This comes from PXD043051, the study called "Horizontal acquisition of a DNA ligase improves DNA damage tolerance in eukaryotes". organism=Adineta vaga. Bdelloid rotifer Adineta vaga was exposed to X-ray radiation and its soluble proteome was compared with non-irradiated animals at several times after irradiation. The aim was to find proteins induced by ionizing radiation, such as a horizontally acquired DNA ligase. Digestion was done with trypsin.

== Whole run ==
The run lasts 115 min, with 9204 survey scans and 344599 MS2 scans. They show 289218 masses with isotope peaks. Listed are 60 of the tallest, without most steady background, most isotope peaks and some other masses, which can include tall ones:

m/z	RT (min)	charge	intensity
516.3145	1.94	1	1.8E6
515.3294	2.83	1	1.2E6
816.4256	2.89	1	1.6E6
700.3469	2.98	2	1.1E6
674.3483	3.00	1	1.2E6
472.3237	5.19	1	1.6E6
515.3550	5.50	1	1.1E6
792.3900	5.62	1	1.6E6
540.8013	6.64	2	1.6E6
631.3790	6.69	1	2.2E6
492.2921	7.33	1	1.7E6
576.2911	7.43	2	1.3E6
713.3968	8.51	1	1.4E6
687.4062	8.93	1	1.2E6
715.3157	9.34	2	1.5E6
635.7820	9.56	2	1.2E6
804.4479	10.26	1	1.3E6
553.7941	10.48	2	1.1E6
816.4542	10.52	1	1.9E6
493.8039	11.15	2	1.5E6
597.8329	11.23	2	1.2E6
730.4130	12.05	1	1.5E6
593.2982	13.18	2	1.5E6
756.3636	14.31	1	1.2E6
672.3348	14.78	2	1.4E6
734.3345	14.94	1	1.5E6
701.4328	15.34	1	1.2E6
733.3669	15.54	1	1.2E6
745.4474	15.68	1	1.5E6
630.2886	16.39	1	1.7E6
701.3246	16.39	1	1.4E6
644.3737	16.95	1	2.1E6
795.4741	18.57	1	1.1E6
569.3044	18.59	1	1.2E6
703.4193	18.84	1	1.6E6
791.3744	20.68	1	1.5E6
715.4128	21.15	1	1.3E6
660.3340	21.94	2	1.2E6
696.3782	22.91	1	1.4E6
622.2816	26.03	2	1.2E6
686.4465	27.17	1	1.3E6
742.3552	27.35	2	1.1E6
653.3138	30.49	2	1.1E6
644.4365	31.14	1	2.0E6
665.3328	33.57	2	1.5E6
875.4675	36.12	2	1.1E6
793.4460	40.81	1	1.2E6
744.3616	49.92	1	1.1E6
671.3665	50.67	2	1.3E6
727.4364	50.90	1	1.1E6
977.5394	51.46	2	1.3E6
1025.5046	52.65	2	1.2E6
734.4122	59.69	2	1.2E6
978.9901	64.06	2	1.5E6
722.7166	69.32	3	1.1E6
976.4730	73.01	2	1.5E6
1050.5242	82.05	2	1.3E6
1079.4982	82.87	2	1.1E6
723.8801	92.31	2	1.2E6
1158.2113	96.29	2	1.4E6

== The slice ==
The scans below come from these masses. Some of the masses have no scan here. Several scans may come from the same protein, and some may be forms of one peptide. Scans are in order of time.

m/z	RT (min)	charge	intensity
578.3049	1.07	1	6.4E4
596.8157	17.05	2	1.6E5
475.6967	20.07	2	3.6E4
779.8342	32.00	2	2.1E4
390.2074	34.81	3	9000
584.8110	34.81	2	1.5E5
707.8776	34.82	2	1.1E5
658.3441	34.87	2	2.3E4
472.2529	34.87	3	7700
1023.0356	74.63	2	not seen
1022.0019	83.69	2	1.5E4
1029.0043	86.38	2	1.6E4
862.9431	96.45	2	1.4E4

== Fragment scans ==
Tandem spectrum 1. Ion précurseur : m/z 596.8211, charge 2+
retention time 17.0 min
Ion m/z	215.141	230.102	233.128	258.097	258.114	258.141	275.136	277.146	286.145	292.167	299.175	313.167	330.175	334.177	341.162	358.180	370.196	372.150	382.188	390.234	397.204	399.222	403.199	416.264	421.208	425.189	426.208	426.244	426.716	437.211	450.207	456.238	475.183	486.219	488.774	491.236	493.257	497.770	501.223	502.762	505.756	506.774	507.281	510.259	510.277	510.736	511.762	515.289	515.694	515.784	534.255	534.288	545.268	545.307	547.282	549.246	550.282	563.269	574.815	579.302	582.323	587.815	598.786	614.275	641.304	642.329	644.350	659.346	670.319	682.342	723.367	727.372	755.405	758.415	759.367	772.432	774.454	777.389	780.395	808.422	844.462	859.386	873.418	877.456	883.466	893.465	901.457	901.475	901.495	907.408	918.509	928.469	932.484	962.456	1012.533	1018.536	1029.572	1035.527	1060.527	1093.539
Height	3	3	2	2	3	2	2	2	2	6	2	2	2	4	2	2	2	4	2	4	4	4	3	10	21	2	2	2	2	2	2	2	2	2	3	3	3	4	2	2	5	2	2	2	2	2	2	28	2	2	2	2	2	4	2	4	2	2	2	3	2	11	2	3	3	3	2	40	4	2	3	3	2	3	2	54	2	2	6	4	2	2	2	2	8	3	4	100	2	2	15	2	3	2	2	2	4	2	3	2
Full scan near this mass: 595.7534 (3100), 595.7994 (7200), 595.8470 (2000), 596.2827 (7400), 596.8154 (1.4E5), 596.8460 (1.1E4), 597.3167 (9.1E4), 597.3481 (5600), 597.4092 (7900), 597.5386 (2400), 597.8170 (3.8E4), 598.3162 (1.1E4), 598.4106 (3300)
Ranked matches: {"YKEINEQLR": 0.85, "YKELNEQLR": 0.10}
I/L variants: identical fragment masses.
From: Neuroguidin (XAT740_LOCUS30940, A0A815GM32, Adineta ricciae)
Identified fragments, assuming the first:
b2-NH3: 275.136
b2: 292.167
y5++: 330.175
internal NEQ: 372.150
b3-H2O: 403.199
y3: 416.264
b3: 421.208
internal EINE: 486.219
y8-NH3++: 506.774
y8++: 515.289
b4: 534.288
y4: 545.307
parent-H2O++: 587.815
y5-NH3: 642.329
y5: 659.346
y6-NH3: 755.405
b6-H2O: 759.367
y6: 772.432
b6: 777.389
y7-H2O: 883.466
y7: 901.475
y8-NH3: 1012.533
b8: 1018.536
y8: 1029.572

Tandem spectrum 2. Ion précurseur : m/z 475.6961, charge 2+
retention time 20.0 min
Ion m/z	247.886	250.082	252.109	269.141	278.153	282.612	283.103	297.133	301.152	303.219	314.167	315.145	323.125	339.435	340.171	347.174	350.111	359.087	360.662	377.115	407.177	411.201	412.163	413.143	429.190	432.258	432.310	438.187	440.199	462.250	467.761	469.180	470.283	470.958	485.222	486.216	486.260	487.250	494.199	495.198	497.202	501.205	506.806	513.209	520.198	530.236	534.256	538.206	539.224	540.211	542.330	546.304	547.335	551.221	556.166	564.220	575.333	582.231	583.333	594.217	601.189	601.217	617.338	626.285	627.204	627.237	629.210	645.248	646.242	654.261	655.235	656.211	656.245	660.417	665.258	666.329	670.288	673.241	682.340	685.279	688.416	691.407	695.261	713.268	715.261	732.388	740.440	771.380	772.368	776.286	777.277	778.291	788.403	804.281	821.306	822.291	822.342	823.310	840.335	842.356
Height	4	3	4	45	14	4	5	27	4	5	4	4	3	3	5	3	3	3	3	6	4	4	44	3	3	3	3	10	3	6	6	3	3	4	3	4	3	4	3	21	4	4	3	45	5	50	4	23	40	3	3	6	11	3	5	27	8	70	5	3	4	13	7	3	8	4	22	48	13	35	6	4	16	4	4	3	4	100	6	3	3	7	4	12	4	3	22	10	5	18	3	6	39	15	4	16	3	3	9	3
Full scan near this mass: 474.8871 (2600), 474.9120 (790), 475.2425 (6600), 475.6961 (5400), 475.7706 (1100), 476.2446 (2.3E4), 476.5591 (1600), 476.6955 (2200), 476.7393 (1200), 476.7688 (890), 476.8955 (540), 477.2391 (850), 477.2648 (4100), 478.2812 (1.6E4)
Ranked matches: unidentified

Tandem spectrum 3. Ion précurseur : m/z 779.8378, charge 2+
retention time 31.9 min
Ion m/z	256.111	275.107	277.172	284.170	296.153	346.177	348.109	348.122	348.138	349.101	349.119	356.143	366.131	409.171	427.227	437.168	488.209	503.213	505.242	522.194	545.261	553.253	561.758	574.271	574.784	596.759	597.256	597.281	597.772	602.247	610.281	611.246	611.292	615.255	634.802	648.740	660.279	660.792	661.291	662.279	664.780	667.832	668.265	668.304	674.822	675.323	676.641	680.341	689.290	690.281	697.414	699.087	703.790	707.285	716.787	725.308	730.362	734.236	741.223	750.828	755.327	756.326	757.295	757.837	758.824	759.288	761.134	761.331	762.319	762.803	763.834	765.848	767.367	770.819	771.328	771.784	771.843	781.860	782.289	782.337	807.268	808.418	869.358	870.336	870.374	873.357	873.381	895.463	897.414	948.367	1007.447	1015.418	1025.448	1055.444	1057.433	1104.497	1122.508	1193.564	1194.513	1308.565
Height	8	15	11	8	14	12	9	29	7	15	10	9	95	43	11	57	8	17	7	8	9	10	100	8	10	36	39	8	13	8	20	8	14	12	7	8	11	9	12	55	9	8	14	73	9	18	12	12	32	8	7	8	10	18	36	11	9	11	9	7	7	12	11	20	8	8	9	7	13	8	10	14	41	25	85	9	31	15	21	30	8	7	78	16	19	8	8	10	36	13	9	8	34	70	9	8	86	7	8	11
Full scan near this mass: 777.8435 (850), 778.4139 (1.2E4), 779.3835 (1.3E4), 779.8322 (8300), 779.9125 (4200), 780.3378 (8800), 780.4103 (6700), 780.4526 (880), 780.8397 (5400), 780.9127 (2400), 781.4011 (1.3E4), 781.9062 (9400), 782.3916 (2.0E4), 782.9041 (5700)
Ranked matches: {"YSDAPEEVYNSER": 0.99}
From: Neuroguidin (XAT740_LOCUS30940, A0A815GM32, Adineta ricciae)
Identified fragments:
b3-H2O: 348.122
internal PEE: 356.143
b3: 366.131
a4: 409.171
b4: 437.168
y4-NH3: 488.209
y4: 505.242
y9-NH3++: 553.253
y9++: 561.758
y10++: 597.281
y5: 668.304
y12-H2O++: 689.290
y6: 767.367
parent-H2O++: 770.819
parent-NH3++: 771.328
b8-H2O: 873.357
y8-H2O: 1007.447
y8: 1025.448
y9-H2O: 1104.497
y9: 1122.508
y10: 1193.564
y11: 1308.565

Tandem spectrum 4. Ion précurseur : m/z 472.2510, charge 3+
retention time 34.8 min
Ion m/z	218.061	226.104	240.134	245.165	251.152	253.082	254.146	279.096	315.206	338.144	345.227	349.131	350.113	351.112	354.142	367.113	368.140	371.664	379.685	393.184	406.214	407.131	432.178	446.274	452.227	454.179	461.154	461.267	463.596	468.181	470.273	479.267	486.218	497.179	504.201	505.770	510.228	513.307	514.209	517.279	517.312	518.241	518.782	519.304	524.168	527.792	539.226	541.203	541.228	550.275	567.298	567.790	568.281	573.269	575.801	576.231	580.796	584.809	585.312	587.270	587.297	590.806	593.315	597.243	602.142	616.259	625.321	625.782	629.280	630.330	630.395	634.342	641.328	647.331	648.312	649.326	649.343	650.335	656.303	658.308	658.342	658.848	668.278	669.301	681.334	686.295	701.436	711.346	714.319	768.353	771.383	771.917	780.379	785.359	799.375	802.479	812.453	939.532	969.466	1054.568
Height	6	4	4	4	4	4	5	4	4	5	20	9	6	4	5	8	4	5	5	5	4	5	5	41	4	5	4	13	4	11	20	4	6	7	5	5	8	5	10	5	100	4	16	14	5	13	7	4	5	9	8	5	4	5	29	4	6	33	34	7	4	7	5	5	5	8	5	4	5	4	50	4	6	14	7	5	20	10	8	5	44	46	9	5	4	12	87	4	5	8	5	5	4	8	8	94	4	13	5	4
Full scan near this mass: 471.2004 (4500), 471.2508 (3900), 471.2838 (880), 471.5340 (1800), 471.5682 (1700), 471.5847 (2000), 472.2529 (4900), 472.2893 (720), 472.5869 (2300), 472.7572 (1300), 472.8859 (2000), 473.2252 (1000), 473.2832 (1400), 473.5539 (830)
Ranked matches: {"VFNDHTALATGIR": 0.99}
From: Pre-mRNA-processing factor 19 (BJG266_LOCUS523, A0A813PM20, Adineta steineri)
Identified fragments:
y3: 345.227
internal DHT: 354.142
b7++: 393.184
y4: 446.274
y9-H2O++: 461.267
y9++: 470.273
internal FNDH: 514.209
y5: 517.312
y10-H2O++: 518.782
y10++: 527.792
y11-H2O++: 575.801
y11++: 584.809
y11++ 13C: 585.312
y6: 630.395
y12-H2O++: 649.343
y12++: 658.342
y12++ 13C: 658.848
y7: 701.436
b6: 714.319
b7: 785.359
y8: 802.479
y9: 939.532
y10: 1054.568

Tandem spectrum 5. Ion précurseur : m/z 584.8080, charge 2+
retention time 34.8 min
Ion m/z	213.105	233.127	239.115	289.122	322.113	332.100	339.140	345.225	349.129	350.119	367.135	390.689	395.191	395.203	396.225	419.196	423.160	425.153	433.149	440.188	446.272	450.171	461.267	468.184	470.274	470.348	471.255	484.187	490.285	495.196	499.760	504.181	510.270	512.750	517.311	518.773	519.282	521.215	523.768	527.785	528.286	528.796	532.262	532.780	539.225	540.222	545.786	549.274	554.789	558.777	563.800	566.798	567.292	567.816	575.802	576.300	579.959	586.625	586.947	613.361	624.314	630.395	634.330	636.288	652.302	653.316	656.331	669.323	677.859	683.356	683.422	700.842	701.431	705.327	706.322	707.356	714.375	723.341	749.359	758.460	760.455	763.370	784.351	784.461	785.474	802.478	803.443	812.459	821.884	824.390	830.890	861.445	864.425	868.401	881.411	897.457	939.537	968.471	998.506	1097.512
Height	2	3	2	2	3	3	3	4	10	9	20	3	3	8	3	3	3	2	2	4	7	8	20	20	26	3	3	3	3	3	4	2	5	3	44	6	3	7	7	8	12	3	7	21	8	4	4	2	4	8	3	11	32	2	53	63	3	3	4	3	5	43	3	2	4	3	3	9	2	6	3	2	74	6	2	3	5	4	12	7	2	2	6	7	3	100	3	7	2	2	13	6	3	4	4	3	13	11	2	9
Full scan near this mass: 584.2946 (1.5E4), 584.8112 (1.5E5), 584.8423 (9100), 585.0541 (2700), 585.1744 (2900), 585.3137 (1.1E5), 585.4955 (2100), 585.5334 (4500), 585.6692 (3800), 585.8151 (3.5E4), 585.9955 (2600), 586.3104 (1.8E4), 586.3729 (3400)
Compared with scan 4, this peptide measures about 246.13 Da lighter. Shared peaks include scan 4's y4, y5, y6, y7, y8, y9, y9++ and y10++. Moved by the same mass: scan 4's b6 to 468.184 (b4 here), b7 to 539.225 (b5 here).
Ranked matches: {"NDHTALATGIR": 0.99}
From: Pre-mRNA-processing factor 19 (BJG266_LOCUS523, A0A813PM20, Adineta steineri)
Identified fragments:
internal HT: 239.115
a3: 339.140
y3: 345.225
b3-H2O: 349.129
b3: 367.135
a4: 440.188
y4: 446.272
b4-H2O: 450.171
y9-H2O++: 461.267
b4: 468.184
y9++: 470.274
y5: 517.311
b5-H2O: 521.215
y10++: 527.785
b5: 539.225
parent-H2O++: 575.802
parent-H2O++ 13C: 576.300
y6-NH3: 613.361
a6: 624.314
y6: 630.395
b6: 652.302
y7-H2O: 683.422
y7: 701.431
b7-H2O: 705.327
b7-NH3: 706.322
b7: 723.341
y8-H2O: 784.461
y8: 802.478
b8: 824.390
b9: 881.411
y9: 939.537

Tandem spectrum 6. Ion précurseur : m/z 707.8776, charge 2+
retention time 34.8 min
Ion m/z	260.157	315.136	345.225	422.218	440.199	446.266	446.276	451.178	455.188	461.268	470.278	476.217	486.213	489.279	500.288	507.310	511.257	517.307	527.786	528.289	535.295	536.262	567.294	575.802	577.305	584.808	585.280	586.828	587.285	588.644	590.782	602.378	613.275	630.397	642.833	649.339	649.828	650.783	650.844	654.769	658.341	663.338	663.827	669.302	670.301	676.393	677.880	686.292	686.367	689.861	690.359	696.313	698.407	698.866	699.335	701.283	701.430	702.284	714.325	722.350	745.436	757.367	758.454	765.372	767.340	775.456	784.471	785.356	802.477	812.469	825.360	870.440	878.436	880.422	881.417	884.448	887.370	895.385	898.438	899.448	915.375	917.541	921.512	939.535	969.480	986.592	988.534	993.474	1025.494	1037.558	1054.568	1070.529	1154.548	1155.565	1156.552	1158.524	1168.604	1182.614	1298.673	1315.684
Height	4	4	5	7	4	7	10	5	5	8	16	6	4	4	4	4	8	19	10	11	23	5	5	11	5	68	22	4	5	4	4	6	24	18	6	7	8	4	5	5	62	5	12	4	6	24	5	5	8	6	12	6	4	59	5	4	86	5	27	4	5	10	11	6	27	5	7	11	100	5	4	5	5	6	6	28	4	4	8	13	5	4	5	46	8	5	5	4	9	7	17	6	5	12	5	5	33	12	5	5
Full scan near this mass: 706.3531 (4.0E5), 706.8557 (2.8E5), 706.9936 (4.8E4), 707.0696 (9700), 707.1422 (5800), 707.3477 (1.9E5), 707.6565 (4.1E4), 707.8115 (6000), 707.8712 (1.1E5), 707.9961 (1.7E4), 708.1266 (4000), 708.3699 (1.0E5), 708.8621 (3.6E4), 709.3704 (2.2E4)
The same neutral mass as scan 4, at another charge and at about the same time. The peaks in common include scan 4's y7, y8, y9, y9++, y10, y10++, y11++ and y12++.
Ranked matches: {"VFNDHTALATGIR": 0.99}
From: Pre-mRNA-processing factor 19 (BJG266_LOCUS523, A0A813PM20, Adineta steineri)
Identified fragments:
y3: 345.225
y4: 446.276
y9-H2O++: 461.268
y9++: 470.278
b4: 476.217
y5-NH3: 500.288
y5: 517.307
y10++: 527.786
y10++ 13C: 528.289
y11-H2O++: 575.802
y11++: 584.808
a5: 585.280
b5: 613.275
y6: 630.397
y12-H2O++: 649.339
y12-NH3++: 649.828
y12++: 658.341
b6-H2O: 696.313
parent-H2O++: 698.866
y7: 701.430
b6: 714.325
a7: 757.367
b7-H2O: 767.340
y8-H2O: 784.471
b7: 785.356
y8: 802.477
b8-H2O: 880.422
b8-NH3: 881.417
b8: 898.438
y9-H2O: 921.512
y9: 939.535
b9: 969.480
y10: 1054.568
b10: 1070.529
y11: 1168.604
y12-NH3: 1298.673
y12: 1315.684

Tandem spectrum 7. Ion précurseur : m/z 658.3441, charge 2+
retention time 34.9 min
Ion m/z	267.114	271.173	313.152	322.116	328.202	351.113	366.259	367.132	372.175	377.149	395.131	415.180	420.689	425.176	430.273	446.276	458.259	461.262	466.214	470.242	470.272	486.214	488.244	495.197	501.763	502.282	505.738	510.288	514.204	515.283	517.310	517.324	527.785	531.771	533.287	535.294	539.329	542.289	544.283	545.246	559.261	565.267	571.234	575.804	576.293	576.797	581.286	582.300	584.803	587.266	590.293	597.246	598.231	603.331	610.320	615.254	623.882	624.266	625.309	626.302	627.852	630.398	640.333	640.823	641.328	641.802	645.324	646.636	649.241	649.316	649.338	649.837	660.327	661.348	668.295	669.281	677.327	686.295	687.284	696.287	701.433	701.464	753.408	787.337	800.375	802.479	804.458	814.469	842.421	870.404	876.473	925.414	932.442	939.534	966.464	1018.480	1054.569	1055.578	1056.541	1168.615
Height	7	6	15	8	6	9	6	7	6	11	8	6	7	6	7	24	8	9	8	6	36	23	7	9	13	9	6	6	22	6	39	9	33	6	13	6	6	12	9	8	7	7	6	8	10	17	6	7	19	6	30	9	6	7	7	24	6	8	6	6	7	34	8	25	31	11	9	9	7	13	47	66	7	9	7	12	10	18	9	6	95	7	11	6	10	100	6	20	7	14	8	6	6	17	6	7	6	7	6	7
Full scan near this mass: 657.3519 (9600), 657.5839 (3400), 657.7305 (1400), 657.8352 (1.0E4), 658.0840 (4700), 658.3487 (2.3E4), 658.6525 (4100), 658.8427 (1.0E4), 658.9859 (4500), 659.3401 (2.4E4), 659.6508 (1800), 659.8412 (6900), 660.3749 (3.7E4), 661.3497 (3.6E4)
Compared with scan 4, this peptide measures about 99.06 Da lighter. The peaks in common include scan 4's y6, y7, y8, y9, y9++, y10, y10++ and y11++. Shifted by that mass: scan 4's b6 to 615.254 (b5 here), b7 to 686.295 (b6 here).
Ranked matches: {"FNDHTALATGIR": 0.99}
From: Pre-mRNA-processing factor 19 (BJG266_LOCUS523, A0A813PM20, Adineta steineri)
Identified fragments:
y2-NH3: 271.173
y3-NH3: 328.202
b3: 377.149
internal DHTA: 425.176
y4: 446.276
y9-H2O++: 461.262
y9++: 470.272
a4: 486.214
b10-H2O++: 505.738
b4: 514.204
y5: 517.310
y10++: 527.785
y11-H2O++: 575.804
y11-NH3++: 576.293
y11++: 584.803
b5-H2O: 597.246
b5-NH3: 598.231
b5: 615.254
y6: 630.398
parent-H2O++: 649.338
parent-NH3++: 649.837
b6: 686.295
y7: 701.433
y8: 802.479
a8: 842.421
b8: 870.404
y9: 939.534
y10: 1054.569
y10 13C: 1055.578
y11: 1168.615

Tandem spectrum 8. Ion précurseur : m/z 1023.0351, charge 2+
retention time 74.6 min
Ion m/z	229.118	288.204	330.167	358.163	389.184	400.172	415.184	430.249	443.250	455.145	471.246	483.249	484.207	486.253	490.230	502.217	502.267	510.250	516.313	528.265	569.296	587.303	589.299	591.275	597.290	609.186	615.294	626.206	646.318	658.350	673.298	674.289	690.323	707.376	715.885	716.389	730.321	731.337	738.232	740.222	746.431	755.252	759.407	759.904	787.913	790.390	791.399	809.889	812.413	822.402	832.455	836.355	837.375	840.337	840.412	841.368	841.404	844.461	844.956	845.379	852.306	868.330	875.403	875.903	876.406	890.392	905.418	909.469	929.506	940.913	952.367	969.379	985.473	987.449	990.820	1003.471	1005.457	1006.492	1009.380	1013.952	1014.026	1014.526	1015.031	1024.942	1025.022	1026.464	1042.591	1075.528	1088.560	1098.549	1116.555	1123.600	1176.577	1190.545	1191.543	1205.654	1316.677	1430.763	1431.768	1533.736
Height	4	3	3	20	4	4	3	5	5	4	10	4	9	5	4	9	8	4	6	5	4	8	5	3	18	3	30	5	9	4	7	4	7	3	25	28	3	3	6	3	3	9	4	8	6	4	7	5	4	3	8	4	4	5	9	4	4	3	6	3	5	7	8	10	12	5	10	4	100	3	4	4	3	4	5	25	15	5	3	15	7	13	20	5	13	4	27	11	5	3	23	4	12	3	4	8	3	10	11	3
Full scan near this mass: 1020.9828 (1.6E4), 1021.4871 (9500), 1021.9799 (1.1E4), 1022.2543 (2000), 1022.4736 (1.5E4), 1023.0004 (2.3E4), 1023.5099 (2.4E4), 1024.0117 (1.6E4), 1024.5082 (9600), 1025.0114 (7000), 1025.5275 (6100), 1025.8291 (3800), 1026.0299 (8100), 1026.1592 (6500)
Ranked matches: {"LDEIGSPQYLPSTQDILR": 0.75}
Identified fragments:
b2: 229.118
y2: 288.204
a3: 330.167
b3: 358.163
internal PQY: 389.184
internal DEIG: 415.184
a4: 443.250
b4: 471.246
internal PQYL: 502.267
b5-H2O: 510.250
y4: 516.313
b5: 528.265
a6: 587.303
b6-H2O: 597.290
b6: 615.294
y11-H2O++: 658.350
y12-NH3++: 707.376
y12++: 715.885
y12++ 13C: 716.389
y13++: 759.407
y14++: 787.913
a8: 812.413
b8-H2O: 822.402
y7: 832.455
b8: 840.412
y15++: 844.461
y15++ 13C: 844.956
y8: 929.506
b9-H2O: 985.473
b9: 1003.471
parent-H2O++: 1014.026
parent-NH3++: 1014.526
parent-NH3++ 13C: 1015.031
y9: 1042.591
a10: 1088.560
b10-H2O: 1098.549
b10: 1116.555
y10: 1205.654
y11-NH3: 1316.677
y12: 1430.763
y12 13C: 1431.768

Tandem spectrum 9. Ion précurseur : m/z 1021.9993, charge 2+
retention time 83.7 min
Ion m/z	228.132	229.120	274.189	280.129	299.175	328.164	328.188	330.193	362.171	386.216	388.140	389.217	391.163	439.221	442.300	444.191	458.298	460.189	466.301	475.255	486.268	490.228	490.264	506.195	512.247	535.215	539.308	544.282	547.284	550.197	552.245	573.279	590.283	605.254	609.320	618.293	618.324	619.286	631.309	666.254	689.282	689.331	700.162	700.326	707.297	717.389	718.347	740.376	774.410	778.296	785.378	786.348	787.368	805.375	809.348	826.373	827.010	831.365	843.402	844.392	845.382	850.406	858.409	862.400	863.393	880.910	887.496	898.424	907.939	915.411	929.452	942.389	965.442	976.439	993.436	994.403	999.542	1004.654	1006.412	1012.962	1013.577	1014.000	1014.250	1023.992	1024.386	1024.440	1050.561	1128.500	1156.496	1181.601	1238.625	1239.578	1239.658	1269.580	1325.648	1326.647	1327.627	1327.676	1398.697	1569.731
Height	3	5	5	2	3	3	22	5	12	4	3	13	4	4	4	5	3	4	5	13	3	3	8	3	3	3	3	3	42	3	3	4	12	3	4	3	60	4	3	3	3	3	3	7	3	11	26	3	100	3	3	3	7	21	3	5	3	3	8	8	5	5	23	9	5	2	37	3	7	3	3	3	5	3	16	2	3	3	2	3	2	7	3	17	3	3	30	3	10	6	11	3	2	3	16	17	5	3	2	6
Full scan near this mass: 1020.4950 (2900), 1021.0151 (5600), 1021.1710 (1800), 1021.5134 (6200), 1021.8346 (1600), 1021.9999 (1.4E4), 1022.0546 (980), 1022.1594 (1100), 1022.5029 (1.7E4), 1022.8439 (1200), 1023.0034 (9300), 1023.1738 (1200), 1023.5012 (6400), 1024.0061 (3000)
Ranked matches: {"DLVFDQSGMYLGVAGTDVR": 0.99}
From: Pre-mRNA-processing factor 19 (BJG266_LOCUS523, A0A813PM20, Adineta steineri)
Identified fragments:
b2: 229.120
y2: 274.189
b3: 328.188
internal VFD: 362.171
y3: 389.217
internal FDQ: 391.163
b4: 475.255
internal VFDQ: 490.228
y4: 490.264
y5: 547.284
b5: 590.283
y6: 618.324
b6-H2O: 700.326
y7: 717.389
b6: 718.347
y8: 774.410
b7-H2O: 787.368
b7: 805.375
b8-H2O: 844.392
b8-NH3: 845.382
y16++: 858.409
b8: 862.400
y9: 887.496
y17++: 907.939
a9: 965.442
b9: 993.436
y10: 1050.561
a10: 1128.500
b10: 1156.496
y11: 1181.601
y12: 1238.625
b11: 1269.580
y13: 1325.648
y13 13C: 1326.647

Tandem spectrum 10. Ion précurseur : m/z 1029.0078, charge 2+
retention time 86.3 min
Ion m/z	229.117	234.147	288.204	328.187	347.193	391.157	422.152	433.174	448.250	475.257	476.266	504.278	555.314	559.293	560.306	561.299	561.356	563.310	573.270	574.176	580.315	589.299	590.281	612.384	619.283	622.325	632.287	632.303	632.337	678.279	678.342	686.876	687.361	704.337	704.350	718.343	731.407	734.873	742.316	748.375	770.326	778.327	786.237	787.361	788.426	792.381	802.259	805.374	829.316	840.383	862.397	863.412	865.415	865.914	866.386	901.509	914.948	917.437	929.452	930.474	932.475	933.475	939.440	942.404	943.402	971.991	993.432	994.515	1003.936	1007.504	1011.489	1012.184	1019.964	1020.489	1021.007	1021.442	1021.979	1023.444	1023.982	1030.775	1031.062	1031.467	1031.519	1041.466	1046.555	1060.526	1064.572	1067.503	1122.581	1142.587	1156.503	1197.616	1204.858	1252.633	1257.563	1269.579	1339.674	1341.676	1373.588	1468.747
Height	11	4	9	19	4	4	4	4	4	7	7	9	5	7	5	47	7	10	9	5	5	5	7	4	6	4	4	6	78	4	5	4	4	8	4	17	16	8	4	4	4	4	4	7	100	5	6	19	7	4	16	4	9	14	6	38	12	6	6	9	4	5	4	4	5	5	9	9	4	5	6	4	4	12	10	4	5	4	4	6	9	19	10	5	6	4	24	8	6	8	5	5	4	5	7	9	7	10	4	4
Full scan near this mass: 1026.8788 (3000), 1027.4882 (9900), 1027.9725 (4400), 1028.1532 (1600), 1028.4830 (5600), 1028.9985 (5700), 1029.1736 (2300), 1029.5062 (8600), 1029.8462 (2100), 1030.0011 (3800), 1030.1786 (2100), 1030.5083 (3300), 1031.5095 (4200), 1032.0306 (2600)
Ranked matches: {"DLVFDQSGMYLGVAGTDVR[Methyl]": 0.50, "DLVFDQSGMYLGVAGTD[Methyl]VR": 0.40}
Positional isomers that this scan does not fully resolve.
From: Pre-mRNA-processing factor 19 (BJG266_LOCUS523, A0A813PM20, Adineta steineri)
Identified fragments, assuming the first:
b2: 229.117
y2: 288.204
b3: 328.187
b4: 475.257
y4: 504.278
y5: 561.299
y11-H2O++: 589.299
b5: 590.281
y6: 632.337
b6: 718.343
y7: 731.407
b7-H2O: 787.361
y8: 788.426
b7: 805.374
b8: 862.397
y16++: 865.415
y16++ 13C: 865.914
y9: 901.509
y17++: 914.948
b9: 993.432
parent-NH3++: 1020.489
y10-H2O: 1046.555
y10: 1064.572
b10: 1156.503
y12: 1252.633
b11: 1269.579
y13: 1339.674

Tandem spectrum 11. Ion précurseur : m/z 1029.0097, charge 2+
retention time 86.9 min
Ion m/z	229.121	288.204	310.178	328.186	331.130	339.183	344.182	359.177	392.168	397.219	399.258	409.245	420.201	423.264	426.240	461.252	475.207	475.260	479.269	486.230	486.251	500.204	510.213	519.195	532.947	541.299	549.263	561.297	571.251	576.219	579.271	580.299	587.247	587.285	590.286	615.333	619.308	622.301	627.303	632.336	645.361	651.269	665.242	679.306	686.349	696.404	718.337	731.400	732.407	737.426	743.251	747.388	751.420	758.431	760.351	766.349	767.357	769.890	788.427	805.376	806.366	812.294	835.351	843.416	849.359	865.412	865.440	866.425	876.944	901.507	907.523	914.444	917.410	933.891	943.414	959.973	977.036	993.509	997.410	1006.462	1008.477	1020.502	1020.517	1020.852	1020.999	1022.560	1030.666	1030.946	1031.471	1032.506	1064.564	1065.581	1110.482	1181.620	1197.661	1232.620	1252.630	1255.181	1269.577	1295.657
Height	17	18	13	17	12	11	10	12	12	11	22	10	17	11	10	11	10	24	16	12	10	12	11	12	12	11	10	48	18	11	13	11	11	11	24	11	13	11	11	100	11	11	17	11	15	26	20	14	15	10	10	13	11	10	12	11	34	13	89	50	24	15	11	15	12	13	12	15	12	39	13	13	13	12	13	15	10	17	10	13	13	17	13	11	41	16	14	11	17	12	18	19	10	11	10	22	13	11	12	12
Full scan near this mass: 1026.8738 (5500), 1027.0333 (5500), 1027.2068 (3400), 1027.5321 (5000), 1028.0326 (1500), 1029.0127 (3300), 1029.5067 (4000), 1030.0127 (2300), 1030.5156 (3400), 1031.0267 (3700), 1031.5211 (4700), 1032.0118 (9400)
Compared with scan 9, this peptide measures about 14.02 Da heavier. Shared peaks include that scan's b2, b3, b4, b5, b6, b7 and b11. Shifted by that mass: scan 9's y2 to 288.204, y5 to 561.297, y6 to 632.336, y7 to 731.400, y8 to 788.427.
Ranked matches: {"DLVFDQSGMYLGVAGTDVR[Methyl]": 0.50, "DLVFDQSGMYLGVAGTD[Methyl]VR": 0.35}
Positional isomers that this scan does not fully resolve.
From: Pre-mRNA-processing factor 19 (BJG266_LOCUS523, A0A813PM20, Adineta steineri)
Identified fragments, assuming the first:
b2: 229.121
y2: 288.204
b3-H2O: 310.178
b3: 328.186
b4: 475.260
y5: 561.297
b5: 590.286
y6: 632.336
b6: 718.337
y7: 731.400
y8: 788.427
b7: 805.376
y16++: 865.412
y9: 901.507
parent-NH3++: 1020.502
parent-NH3++ 13C: 1020.999
y10: 1064.564
y12: 1252.630
b11: 1269.577

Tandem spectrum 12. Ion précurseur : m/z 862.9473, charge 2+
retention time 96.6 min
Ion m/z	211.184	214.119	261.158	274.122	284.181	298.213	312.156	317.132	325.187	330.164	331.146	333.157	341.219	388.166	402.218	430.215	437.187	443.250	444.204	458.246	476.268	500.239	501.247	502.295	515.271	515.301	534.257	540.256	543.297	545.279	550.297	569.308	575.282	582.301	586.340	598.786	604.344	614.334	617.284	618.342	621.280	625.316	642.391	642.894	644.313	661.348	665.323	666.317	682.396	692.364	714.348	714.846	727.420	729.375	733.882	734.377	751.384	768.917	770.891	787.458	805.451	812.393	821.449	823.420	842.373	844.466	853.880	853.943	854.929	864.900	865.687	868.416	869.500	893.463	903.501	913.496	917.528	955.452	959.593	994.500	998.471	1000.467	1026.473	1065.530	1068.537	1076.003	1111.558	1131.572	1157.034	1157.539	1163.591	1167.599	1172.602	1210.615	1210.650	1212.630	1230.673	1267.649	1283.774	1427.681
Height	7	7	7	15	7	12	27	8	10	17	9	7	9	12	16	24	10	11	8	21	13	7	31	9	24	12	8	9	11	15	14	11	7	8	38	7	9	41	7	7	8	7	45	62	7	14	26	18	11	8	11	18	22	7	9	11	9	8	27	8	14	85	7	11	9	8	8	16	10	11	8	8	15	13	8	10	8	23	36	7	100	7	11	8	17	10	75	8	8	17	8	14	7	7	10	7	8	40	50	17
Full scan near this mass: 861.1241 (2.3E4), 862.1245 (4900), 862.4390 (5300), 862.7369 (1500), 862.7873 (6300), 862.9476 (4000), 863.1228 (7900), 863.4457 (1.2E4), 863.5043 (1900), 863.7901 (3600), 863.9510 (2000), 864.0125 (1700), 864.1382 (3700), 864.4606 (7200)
Ranked matches: {"AIIC[Carbamidomethyl]GVLWFDEVFR": 0.99}
From: Nicotinate-nucleotide pyrophosphorylase [carboxylating] (EDS130_LOCUS30461, A0A815Z1G3, Adineta ricciae)
Identified fragments:
b3: 298.213
internal IC[Carbamidomethyl]G: 331.146
internal IC[Carbamidomethyl]GV: 430.215
b4: 458.246
b5: 515.271
y4: 550.297
a6: 586.340
b6: 614.334
y10-H2O++: 625.316
y5: 665.323
y11++: 714.348
y11++ 13C: 714.846
b7: 727.420
y12++: 770.891
y6: 812.393
parent-H2O++: 853.943
b8: 913.496
y7: 998.471
y8: 1111.558
y9: 1210.615
y10: 1267.649
y11: 1427.681
Probable co-eluting peptide: ESIIPQVPLFQILTK, 2+, precursor 863.51. Ions: b3 330.164, b4 443.250, y8 959.593, y11 1283.774

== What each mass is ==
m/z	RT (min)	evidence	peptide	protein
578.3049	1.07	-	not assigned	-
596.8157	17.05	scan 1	YKEINEQLR	Neuroguidin (A0A815GM32)
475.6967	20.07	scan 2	not assigned	-
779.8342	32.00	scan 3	YSDAPEEVYNSER	Neuroguidin (A0A815GM32)
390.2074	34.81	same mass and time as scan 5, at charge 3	NDHTALATGIR	Pre-mRNA-processing factor 19 (A0A813PM20)
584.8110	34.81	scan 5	NDHTALATGIR	Pre-mRNA-processing factor 19 (A0A813PM20)
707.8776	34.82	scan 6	VFNDHTALATGIR	Pre-mRNA-processing factor 19 (A0A813PM20)
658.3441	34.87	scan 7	FNDHTALATGIR	Pre-mRNA-processing factor 19 (A0A813PM20)
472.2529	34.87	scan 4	VFNDHTALATGIR	Pre-mRNA-processing factor 19 (A0A813PM20)
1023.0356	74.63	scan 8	LDEIGSPQYLPSTQDILR (uncertain)	-
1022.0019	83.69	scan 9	DLVFDQSGMYLGVAGTDVR	Pre-mRNA-processing factor 19 (A0A813PM20)
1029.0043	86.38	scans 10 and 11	DLVFDQSGMYLGVAGTDVR[Methyl] (site uncertain)	Pre-mRNA-processing factor 19 (A0A813PM20)
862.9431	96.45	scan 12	AIIC[Carbamidomethyl]GVLWFDEVFR	Nicotinate-nucleotide pyrophosphorylase [carboxylating] (A0A815Z1G3)

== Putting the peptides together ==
- Scans 1 and 3: 2 peptides of Neuroguidin (XAT740_LOCUS30940, A0A815GM32, Adineta ricciae). These scans cover residues 15-23 and 212-224 of its 317 residues.
- Scans 4, 5, 6, 7, 9, 10 and 11: 4 peptides of Pre-mRNA-processing factor 19 (BJG266_LOCUS523, A0A813PM20, Adineta steineri). These scans cover residues 446-464 and 476-488 of its 514 residues.